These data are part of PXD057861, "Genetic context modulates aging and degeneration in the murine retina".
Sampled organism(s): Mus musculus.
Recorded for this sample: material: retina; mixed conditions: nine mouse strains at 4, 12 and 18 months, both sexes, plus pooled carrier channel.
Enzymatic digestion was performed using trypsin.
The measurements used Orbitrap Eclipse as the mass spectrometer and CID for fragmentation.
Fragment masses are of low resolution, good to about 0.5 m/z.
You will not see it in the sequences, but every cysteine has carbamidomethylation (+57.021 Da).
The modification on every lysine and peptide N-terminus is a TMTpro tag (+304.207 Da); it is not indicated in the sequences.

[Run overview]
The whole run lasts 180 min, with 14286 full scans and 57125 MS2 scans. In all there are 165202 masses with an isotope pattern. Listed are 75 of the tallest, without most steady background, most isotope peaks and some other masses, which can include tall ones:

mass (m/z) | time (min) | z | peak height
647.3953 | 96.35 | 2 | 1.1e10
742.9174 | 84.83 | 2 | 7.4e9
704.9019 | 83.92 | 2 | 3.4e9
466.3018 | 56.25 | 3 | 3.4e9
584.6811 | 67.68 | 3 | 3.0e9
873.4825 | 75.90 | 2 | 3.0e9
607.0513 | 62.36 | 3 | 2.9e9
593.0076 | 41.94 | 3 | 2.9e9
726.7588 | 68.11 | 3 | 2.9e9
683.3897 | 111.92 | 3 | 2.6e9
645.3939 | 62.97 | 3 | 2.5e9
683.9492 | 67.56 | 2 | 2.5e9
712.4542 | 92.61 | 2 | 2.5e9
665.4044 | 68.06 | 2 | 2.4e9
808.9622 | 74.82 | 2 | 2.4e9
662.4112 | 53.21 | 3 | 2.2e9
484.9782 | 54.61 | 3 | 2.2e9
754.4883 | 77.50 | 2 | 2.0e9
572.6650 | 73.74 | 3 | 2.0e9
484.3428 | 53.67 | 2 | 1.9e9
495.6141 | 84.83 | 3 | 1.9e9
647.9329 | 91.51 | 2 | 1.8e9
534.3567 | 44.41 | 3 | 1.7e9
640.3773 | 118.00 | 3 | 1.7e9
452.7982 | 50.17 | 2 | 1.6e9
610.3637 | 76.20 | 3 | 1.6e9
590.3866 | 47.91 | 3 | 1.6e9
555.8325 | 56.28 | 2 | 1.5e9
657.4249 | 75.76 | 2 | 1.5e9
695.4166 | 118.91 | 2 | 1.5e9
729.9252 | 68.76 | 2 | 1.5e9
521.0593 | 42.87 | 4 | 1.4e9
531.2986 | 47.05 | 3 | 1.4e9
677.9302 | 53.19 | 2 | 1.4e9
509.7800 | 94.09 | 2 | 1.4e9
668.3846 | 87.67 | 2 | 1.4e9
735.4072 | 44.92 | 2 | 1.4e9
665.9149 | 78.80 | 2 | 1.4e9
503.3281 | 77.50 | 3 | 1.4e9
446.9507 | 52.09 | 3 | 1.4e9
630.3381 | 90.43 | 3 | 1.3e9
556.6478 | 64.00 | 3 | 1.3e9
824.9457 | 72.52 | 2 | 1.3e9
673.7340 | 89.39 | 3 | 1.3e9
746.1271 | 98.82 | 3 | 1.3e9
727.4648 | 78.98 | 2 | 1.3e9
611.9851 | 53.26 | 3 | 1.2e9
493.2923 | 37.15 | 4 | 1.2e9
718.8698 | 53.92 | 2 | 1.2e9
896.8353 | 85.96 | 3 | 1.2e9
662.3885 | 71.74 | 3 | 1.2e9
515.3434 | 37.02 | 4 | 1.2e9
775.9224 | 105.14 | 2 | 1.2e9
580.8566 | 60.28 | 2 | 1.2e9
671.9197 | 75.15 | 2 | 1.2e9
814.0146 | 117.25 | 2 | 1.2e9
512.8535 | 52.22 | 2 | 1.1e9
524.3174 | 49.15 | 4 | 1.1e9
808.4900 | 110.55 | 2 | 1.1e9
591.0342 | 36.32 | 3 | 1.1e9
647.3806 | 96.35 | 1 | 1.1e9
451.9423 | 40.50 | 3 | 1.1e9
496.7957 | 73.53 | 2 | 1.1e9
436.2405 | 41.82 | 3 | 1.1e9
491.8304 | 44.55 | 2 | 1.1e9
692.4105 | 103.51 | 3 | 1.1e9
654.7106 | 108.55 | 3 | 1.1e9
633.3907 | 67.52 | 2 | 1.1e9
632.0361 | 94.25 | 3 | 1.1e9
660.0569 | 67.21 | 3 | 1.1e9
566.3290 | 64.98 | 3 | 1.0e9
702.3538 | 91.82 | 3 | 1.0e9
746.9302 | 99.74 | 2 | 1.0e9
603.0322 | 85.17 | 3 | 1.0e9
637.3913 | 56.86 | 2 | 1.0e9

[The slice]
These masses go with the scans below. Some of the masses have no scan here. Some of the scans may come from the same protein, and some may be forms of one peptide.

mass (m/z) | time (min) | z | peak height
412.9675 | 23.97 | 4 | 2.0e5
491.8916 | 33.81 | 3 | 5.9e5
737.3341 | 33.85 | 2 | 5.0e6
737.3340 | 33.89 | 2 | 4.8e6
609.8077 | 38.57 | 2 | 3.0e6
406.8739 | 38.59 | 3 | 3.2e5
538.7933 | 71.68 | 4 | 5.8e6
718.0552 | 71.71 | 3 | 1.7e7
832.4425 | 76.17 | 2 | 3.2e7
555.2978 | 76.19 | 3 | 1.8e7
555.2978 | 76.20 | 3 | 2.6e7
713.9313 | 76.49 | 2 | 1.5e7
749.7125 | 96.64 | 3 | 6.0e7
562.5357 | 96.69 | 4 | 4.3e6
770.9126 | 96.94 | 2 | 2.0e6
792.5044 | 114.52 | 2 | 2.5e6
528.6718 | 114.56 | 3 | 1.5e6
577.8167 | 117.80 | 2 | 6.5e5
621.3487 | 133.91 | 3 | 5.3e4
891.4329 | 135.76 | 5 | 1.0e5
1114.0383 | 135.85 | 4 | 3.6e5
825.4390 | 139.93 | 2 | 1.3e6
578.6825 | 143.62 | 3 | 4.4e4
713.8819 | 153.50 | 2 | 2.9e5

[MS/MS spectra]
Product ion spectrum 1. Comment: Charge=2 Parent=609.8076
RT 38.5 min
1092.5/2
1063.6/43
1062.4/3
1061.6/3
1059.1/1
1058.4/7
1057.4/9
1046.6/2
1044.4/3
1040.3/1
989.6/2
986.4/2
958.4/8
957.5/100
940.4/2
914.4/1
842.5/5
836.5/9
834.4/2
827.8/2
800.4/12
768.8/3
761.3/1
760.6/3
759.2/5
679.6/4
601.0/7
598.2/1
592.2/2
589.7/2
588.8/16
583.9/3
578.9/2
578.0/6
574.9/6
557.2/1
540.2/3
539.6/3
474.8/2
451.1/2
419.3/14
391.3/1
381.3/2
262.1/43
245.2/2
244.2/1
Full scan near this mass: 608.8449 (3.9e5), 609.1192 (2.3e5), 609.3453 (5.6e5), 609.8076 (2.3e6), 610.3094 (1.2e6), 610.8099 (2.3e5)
Candidates: {"NPYYDSR": "95%"}
Explained peaks:
262.1,y2
540.2,y4
800.4,y6
419.3,b1
679.6,b3
842.5,b4
957.5,b5
1044.4,b6
245.2,y2-NH3
391.3,a1
601.0,prec-H2O++
958.4,b5 13C

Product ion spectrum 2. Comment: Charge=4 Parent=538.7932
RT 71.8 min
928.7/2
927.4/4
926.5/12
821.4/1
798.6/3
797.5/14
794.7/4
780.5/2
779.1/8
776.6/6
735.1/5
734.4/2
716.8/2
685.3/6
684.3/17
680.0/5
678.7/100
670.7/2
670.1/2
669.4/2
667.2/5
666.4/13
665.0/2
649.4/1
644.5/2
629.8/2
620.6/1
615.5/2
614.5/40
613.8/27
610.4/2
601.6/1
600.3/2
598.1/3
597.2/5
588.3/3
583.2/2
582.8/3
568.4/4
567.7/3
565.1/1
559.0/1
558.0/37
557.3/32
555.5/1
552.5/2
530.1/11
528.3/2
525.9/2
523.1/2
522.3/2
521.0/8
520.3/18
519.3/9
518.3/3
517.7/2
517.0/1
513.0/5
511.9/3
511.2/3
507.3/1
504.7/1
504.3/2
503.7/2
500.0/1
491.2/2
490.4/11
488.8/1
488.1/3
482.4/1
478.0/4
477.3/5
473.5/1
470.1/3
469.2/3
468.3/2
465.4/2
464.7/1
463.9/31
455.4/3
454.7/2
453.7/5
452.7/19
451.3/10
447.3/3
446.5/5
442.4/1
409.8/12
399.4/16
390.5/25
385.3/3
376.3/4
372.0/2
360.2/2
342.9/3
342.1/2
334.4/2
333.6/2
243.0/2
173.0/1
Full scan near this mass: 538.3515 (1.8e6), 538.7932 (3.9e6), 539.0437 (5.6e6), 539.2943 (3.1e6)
Candidates: {"YESLELCRPVLQQGR": "99%"}
Explained peaks:
488.1,y4
399.4,y7++
477.3,y8++
557.3,y9++
613.8,y10++
409.8,y10+++
452.7,y11+++
735.1,y12++
490.4,y12+++
519.3,y13+++
684.3,b3
926.5,b5
463.9,b5++
520.3,b6++
776.6,b10++
666.4,b3-H2O
678.7,y11++ or b8++
797.5,y7 or b4
685.3,b3 13C
927.4,b5 13C

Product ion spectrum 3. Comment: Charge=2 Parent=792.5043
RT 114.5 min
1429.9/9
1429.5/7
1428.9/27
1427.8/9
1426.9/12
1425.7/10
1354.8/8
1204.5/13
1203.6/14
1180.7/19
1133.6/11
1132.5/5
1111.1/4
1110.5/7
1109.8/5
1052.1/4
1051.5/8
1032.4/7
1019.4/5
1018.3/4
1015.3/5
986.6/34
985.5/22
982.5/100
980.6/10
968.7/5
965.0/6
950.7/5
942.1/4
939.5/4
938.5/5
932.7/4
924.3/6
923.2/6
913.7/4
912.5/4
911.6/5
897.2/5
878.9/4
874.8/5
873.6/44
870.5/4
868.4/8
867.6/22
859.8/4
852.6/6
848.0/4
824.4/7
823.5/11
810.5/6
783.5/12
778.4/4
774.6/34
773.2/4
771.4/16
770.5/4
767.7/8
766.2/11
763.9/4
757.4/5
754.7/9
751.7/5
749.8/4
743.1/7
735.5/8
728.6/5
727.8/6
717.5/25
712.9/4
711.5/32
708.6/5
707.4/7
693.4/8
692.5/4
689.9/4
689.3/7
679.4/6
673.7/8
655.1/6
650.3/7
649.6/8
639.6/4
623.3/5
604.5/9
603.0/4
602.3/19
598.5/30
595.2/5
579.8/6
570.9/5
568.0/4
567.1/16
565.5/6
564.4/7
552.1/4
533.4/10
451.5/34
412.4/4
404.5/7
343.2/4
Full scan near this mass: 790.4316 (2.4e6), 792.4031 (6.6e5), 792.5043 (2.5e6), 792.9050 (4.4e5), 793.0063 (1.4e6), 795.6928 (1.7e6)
Candidates: {"VEALGVIFK": "99%"}
Explained peaks:
451.5,y1
598.5,y2
711.5,y3
810.5,y4
867.6,y5
980.6,y6
1180.7,y8
404.5,b1
533.4,b2
604.5,b3
717.5,b4
774.6,b5
873.6,b6
986.6,b7
1133.6,b8
693.4,y3-H2O
968.7,b7-H2O
783.5,prec-H2O++
868.4,y5 13C
874.8,b6 13C

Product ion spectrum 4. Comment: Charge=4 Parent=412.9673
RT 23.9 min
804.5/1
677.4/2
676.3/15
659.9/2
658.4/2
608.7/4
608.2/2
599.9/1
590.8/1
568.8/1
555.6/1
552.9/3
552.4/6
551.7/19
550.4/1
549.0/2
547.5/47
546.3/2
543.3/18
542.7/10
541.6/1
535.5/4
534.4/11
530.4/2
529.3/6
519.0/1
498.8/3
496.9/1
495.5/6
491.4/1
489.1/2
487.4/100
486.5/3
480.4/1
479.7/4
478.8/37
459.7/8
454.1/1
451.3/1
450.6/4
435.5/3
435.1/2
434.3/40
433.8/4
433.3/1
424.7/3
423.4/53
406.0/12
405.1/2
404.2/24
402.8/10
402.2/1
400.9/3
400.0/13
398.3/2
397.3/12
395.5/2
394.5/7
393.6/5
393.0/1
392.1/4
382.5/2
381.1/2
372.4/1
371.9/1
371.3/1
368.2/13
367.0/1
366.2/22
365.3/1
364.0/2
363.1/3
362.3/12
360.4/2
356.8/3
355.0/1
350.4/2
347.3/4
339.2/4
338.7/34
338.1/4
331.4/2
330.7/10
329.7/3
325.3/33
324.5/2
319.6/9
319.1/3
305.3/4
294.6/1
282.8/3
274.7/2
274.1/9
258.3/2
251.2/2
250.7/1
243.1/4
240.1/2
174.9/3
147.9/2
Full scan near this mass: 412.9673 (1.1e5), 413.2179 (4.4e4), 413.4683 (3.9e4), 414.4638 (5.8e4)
Candidates: {"ELEQNANHPHR": "99%"}
Explained peaks:
546.3,y4
330.7,y5++
366.2,y6++
423.4,y7++
487.4,y8++
325.3,y8+++
551.7,y9++
406.0,y10+++
434.3,b1
547.5,b2
676.3,b3
402.8,b4++
459.7,b5++
677.4,b3 13C

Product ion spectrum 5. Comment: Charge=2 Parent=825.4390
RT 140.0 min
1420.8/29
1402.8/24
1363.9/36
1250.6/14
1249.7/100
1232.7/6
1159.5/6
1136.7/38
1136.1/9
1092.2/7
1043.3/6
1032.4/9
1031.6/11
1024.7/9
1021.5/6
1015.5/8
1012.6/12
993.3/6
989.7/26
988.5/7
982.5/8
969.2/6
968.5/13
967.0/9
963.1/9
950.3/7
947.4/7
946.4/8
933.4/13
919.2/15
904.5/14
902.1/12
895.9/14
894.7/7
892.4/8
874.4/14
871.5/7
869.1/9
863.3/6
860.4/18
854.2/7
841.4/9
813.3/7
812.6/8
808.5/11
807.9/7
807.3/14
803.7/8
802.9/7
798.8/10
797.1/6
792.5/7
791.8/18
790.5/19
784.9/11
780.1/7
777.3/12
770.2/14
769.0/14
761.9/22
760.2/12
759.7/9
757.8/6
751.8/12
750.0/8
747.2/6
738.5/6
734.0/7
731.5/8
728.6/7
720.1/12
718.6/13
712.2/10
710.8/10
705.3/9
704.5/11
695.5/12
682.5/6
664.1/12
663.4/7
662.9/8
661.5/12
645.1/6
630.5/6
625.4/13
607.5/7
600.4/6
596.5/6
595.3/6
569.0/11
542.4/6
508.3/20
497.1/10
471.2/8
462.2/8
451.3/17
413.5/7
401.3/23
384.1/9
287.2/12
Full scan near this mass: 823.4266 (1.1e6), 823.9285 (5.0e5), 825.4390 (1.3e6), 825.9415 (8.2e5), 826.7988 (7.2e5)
Candidates: {"LAELEEFINGPN": "99%"}
Explained peaks:
287.2,y3
401.3,y4
661.5,y6
790.5,y7
731.5,b4
860.4,b5
989.7,b6
1136.7,b7
1249.7,b8
1363.9,b9
1420.8,b10
384.1,y4-NH3
600.4,b3-H2O
1402.8,b10-H2O
1250.6,b8 13C

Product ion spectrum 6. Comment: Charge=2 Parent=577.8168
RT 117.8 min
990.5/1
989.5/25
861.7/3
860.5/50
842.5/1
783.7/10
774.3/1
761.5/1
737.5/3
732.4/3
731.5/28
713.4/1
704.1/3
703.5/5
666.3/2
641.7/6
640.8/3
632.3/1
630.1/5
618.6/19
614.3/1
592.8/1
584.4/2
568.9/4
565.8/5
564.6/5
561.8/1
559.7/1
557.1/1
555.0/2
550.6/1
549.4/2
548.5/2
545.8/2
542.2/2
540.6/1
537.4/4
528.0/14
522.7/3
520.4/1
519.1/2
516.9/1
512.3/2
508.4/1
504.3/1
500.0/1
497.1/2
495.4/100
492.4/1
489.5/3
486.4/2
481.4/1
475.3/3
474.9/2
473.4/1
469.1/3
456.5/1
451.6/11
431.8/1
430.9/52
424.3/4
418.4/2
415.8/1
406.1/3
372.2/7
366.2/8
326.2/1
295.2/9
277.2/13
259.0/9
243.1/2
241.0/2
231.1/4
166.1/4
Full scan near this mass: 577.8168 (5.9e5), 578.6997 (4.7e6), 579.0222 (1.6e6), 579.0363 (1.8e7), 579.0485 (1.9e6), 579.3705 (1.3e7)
Relative to scan 5, this peptide measures about 495.24 Da lighter. Recurring here: that scan's b4, b5 and b6. Shifted by that mass: that scan's y6 to 166.1 (y1 here), y7 to 295.2 (y2 here).
Candidates: {"LAELEEF": "99%"}
Explained peaks:
166.1,y1
295.2,y2
424.3,y3
537.4,y4
737.5,y6
489.5,b2
618.6,b3
731.5,b4
860.5,b5
989.5,b6
277.2,y2-H2O
406.1,y3-H2O
703.5,a4
568.9,prec-H2O++
732.4,b4 13C
861.7,b5 13C
990.5,b6 13C

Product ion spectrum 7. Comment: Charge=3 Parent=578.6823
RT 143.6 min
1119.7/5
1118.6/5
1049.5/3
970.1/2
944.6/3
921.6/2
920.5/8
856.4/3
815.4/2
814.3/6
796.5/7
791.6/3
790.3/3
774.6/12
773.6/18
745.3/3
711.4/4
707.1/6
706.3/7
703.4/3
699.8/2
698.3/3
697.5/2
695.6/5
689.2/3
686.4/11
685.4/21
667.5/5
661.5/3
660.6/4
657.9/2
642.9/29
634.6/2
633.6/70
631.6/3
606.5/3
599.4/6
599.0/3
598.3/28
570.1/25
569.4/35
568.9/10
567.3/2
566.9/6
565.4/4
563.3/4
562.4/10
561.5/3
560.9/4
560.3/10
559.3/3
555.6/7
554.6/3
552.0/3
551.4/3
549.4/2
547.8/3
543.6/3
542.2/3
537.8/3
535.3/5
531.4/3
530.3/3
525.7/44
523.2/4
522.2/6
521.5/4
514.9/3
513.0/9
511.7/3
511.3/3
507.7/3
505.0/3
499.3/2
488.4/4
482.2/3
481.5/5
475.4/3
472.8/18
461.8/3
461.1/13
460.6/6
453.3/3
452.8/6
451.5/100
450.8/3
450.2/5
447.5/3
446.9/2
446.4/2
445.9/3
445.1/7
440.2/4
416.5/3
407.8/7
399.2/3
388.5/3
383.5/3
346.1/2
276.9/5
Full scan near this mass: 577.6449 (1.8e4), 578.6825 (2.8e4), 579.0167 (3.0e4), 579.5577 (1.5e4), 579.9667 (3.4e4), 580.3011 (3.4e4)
Candidates: {"LIELFESFK": "99%"}
Explained peaks:
451.5,y1
598.3,y2
685.4,y3
773.6,b4
920.5,b5
461.1,b5++
1049.5,b6
525.7,b6++
568.9,b7++
642.9,b8++
633.6,b8-H2O++
686.4,y3 13C
921.6,b5 13C

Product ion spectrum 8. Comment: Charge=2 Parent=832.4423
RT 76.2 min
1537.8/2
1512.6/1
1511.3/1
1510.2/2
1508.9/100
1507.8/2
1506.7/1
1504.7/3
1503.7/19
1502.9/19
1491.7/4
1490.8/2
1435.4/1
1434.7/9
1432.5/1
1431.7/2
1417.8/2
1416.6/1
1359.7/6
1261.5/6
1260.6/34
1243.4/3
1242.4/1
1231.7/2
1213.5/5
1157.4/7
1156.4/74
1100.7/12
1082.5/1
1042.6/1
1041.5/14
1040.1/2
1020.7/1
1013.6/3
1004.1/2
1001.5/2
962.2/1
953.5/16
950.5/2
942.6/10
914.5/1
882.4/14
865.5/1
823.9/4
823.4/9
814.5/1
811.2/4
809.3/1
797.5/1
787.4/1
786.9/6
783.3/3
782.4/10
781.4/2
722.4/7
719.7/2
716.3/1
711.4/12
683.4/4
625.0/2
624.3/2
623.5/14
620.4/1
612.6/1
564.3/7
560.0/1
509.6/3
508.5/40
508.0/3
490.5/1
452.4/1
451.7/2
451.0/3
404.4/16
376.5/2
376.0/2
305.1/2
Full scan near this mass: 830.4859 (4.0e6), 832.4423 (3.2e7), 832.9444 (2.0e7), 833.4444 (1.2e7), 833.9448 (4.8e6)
Candidates: {"VCFACVDGK": "99%"}
Explained peaks:
508.5,y2
623.5,y3
722.4,y4
882.4,y5
953.5,y6
1100.7,y7
1260.6,y8
404.4,b1
564.3,b2
711.4,b3
782.4,b4
942.6,b5
1041.5,b6
1156.4,b7
1213.5,b8
1243.4,y8-NH3
683.4,a3
1013.6,a6
823.4,prec-H2O++
509.6,y2 13C
624.3,y3 13C
783.3,b4 13C
1042.6,b6 13C
1157.4,b7 13C
1261.5,y8 13C

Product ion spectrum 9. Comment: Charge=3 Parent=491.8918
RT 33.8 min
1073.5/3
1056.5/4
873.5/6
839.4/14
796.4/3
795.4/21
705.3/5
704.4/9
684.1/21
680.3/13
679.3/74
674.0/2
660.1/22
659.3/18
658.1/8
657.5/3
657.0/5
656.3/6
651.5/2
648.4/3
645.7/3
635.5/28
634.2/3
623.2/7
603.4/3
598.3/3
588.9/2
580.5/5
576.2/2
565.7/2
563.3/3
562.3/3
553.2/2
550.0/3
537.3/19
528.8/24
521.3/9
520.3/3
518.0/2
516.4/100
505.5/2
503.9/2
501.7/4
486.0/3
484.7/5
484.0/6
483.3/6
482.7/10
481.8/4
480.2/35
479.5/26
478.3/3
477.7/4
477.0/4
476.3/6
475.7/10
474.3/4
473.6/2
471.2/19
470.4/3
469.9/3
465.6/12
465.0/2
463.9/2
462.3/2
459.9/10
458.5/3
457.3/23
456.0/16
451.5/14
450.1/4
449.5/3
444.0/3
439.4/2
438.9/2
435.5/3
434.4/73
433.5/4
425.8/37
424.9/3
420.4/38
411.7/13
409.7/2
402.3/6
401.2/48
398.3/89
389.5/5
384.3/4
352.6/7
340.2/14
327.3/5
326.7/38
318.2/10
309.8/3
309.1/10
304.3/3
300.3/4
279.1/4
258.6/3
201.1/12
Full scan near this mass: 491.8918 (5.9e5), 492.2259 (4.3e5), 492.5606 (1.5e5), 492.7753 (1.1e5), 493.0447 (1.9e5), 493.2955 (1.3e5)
Candidates: {"ESNCYDPER": "99%"}
Explained peaks:
304.3,y2
401.2,y3
201.1,y3++
516.4,y4
679.3,y5
340.2,y5++
839.4,y6
420.4,y6++
434.4,b1
521.3,b2
635.5,b3
318.2,b3++
795.4,b4
398.3,b4++
480.2,b5++
1073.5,b6
537.3,b6++
411.7,y6-NH3++ or y6-H2O++
402.3,y3 13C
435.5,b1 13C
680.3,y5 13C
796.4,b4 13C

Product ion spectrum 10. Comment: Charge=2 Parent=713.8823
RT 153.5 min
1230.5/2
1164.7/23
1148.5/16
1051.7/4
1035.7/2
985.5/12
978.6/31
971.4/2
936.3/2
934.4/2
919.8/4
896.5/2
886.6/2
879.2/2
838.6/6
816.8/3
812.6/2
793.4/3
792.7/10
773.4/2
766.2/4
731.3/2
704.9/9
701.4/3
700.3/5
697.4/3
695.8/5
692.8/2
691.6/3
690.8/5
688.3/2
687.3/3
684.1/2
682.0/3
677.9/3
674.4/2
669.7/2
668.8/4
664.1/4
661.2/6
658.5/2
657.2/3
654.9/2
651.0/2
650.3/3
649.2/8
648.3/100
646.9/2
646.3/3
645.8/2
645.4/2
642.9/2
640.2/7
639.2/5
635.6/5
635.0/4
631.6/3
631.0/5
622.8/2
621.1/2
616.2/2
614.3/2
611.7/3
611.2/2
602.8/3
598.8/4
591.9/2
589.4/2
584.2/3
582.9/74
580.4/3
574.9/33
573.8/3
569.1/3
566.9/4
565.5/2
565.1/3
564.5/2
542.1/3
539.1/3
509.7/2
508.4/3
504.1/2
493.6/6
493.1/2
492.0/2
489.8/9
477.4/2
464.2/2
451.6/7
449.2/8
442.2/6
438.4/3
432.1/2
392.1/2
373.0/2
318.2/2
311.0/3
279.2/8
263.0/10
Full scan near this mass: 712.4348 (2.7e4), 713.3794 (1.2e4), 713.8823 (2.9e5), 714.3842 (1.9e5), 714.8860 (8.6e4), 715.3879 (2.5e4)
Candidates: {"SFEGLFYFL": "75%"}
Explained peaks:
279.2,y2
442.2,y3
589.4,y4
392.1,b1
838.6,b5
985.5,b6
1148.5,b7
704.9,prec-H2O++

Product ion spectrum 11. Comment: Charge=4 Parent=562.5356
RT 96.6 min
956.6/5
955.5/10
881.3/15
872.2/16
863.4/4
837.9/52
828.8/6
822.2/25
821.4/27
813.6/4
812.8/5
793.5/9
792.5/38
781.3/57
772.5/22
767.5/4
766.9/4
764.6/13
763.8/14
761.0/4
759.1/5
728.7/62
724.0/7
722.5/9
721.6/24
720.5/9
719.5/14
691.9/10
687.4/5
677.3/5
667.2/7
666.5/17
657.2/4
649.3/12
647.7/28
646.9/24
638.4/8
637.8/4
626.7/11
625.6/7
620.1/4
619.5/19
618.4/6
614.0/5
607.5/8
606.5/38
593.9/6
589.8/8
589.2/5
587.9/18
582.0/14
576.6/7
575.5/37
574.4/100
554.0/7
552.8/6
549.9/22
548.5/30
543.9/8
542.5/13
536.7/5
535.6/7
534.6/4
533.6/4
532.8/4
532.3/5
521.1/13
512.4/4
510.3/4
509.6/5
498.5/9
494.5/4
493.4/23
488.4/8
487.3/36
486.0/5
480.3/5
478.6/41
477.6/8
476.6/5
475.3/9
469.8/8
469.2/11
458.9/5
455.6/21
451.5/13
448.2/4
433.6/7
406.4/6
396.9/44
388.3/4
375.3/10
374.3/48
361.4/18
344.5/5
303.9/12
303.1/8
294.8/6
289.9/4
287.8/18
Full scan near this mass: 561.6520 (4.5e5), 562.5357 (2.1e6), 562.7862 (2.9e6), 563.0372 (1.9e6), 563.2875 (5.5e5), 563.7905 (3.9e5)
Candidates: {"TSIDAYDNFDNISLAQR": "99%"}
Explained peaks:
303.1,y2
374.3,y3
487.3,y4
574.4,y5
287.8,y5++
458.9,y8++
646.9,y11++
728.7,y12++
763.8,y13++
821.4,y14++
406.4,b1
493.4,b2
606.5,b3
721.6,b4
792.5,b5
396.9,b5++
955.5,b6
666.5,b9++
781.3,b11++
837.9,b12++
375.3,y3 13C
488.4,y4 13C
494.5,b2 13C
575.5,y5 13C
607.5,b3 13C
722.5,b4 13C
793.5,b5 13C
956.6,b6 13C

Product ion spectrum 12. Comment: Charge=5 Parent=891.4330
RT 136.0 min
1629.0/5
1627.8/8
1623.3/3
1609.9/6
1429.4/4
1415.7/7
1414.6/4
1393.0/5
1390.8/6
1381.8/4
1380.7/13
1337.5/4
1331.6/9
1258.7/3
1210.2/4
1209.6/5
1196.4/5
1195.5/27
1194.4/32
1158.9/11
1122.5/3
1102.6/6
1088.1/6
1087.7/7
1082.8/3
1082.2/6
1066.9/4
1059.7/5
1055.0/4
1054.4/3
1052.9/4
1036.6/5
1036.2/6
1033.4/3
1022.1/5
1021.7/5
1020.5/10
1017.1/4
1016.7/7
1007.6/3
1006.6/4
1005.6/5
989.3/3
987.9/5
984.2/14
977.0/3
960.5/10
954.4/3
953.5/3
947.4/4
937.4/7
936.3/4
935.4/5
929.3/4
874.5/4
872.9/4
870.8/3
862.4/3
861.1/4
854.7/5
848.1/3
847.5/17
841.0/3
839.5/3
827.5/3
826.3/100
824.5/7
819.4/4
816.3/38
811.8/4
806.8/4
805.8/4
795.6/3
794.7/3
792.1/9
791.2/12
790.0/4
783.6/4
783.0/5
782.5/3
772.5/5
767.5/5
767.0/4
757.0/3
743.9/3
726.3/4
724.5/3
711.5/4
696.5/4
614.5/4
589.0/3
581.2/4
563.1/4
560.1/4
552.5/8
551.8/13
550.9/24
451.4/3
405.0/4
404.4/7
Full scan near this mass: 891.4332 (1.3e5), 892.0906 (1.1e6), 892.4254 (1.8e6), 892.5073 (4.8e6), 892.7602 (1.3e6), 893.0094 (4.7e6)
Candidates: {"VPPPVFYNKPPEIDITCWDADPVPEEEEGFEGGD": "90%"}
Explained peaks:
581.2,y6
1194.4,y11
404.4,b1
826.3,b9++
1195.5,y11 13C

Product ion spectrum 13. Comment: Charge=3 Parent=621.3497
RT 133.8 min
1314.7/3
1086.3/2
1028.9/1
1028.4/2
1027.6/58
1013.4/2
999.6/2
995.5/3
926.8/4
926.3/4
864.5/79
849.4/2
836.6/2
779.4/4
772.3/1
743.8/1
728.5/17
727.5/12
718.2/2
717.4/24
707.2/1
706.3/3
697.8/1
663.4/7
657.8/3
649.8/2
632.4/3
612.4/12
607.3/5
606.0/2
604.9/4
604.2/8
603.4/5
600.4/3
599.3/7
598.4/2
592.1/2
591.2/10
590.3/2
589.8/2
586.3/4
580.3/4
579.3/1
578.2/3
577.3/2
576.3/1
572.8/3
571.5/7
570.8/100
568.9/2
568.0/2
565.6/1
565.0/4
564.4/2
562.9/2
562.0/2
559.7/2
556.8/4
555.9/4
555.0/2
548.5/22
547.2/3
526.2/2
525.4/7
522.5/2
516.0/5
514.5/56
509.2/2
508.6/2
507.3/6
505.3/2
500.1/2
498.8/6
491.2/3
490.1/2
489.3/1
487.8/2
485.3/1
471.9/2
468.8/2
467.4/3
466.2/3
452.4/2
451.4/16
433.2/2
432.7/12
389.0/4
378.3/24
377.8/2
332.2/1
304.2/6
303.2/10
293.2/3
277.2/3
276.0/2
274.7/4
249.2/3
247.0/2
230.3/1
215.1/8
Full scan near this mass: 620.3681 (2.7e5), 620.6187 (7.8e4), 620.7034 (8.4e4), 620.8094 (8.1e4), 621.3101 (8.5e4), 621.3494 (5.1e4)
Candidates: {"LDVFFSWDPK": "90%"}
Explained peaks:
451.4,y1
548.5,y2
663.4,y3
468.8,y5++
632.4,b3
779.4,b4
507.3,b6++
1314.7,b8
657.8,b8++
591.2,b7-H2O++
452.4,y1 13C

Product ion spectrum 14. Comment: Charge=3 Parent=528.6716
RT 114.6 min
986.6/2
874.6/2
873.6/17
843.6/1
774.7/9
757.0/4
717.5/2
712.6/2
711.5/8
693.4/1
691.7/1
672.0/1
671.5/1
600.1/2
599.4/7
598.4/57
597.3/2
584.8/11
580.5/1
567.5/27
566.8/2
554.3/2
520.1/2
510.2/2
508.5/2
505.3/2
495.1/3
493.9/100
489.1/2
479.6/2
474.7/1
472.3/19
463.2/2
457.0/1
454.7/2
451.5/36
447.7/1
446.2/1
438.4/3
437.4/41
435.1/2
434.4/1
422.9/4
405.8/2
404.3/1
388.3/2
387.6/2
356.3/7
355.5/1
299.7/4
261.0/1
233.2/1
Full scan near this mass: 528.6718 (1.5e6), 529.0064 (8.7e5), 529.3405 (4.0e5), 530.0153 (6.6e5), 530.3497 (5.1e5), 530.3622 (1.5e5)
The same neutral mass as scan 3, in a different charge state and at about the same time. Shared peaks include that scan's b5, b6, b7, y1, y2 and y3.
Candidates: {"VEALGVIFK": "99%"}
Explained peaks:
451.5,y1
598.4,y2
299.7,y2++
711.5,y3
356.3,y3++
774.7,b5
873.6,b6
437.4,b6++
986.6,b7
493.9,b7++
567.5,b8++
599.4,y2 13C
712.6,y3 13C
874.6,b6 13C

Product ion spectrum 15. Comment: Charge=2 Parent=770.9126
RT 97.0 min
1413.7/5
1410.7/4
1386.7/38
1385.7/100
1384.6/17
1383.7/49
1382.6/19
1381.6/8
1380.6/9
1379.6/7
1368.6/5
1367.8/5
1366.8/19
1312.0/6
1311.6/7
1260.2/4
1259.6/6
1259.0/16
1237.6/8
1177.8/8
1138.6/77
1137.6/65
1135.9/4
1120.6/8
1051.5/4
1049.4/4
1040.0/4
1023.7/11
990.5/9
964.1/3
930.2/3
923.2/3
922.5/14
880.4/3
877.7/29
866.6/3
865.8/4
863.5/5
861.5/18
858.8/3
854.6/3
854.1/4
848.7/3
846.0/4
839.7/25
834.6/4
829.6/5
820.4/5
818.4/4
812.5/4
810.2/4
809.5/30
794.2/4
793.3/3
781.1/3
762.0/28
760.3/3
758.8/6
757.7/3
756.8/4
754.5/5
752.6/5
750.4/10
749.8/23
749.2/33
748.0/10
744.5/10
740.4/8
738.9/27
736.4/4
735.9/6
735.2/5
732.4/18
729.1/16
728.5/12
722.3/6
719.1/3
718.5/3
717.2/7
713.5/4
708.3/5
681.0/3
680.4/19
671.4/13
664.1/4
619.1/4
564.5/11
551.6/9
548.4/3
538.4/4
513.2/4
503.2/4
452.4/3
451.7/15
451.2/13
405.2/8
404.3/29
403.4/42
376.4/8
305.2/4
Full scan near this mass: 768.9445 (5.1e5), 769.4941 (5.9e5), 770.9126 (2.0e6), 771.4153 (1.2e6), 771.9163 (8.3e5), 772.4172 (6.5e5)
Candidates: {"VFEELTDVER": "99%"}
Explained peaks:
403.4,y3
732.4,y6
861.5,y7
990.5,y8
1137.6,y9
404.3,b1
680.4,b3
809.5,b4
922.5,b5
1023.7,b6
1138.6,b7
1237.6,b8
1366.8,b9
1120.6,b7-H2O
376.4,a1
762.0,prec-H2O++
405.2,b1 13C
1367.8,b9 13C

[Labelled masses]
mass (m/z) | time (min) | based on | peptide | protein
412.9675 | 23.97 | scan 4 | ELEQNANHPHR | Bag5
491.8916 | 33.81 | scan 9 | ESNCYDPER | Cltc
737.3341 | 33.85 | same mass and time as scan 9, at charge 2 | ESNCYDPER | Cltc
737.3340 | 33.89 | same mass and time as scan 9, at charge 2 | ESNCYDPER | Cltc
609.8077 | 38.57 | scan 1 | NPYYDSR | Cltc
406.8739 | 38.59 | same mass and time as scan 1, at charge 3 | NPYYDSR | Cltc
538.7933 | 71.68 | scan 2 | YESLELCRPVLQQGR | Cltc
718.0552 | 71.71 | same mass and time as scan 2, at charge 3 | YESLELCRPVLQQGR | Cltc
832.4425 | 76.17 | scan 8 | VCFACVDGK | Cltc
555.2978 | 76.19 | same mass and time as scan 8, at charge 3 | VCFACVDGK | Cltc
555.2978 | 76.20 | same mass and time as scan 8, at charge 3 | VCFACVDGK | Cltc
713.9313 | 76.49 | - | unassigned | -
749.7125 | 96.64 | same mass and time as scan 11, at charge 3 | TSIDAYDNFDNISLAQR | Cltc
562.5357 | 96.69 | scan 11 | TSIDAYDNFDNISLAQR | Cltc
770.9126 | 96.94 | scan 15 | VFEELTDVER | Pde6c
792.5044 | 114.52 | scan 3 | VEALGVIFK | Pde6c
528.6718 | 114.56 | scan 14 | VEALGVIFK | Pde6c
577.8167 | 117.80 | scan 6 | LAELEEF | Cltc (or a close relative)
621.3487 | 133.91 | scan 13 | LDVFFSWDPK | Naa25
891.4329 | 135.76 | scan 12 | VPPPVFYNKPPEIDITCWDADPVPEEEEGFEGGD | Dbn1
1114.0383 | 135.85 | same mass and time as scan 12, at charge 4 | VPPPVFYNKPPEIDITCWDADPVPEEEEGFEGGD | Dbn1
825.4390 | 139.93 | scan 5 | LAELEEFINGPN | Cltc
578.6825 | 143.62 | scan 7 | LIELFESFK | Cltc
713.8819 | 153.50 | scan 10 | SFEGLFYFL (uncertain) | Cltc, if the peptide is right

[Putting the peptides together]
- Scans 1, 2, 5, 6, 7, 8, 9 and 11: 8 peptides of Clathrin heavy chain 1 (Cltc, Q68FD5). These scans cover residues 430-444, 698-706, 750-758, 897-903, 1183-1194, 1256-1264 and 1482-1498 of its 1675 residues. 1 of the peptides could also come from a close relative. Scan 10 may belong here too.
- Scans 3, 14 and 15: 2 peptides of Cone cGMP-specific 3',5'-cyclic phosphodiesterase subunit alpha' (Pde6c, Q91ZQ1). These scans cover residues 30-38 and 250-259 of its 861 residues.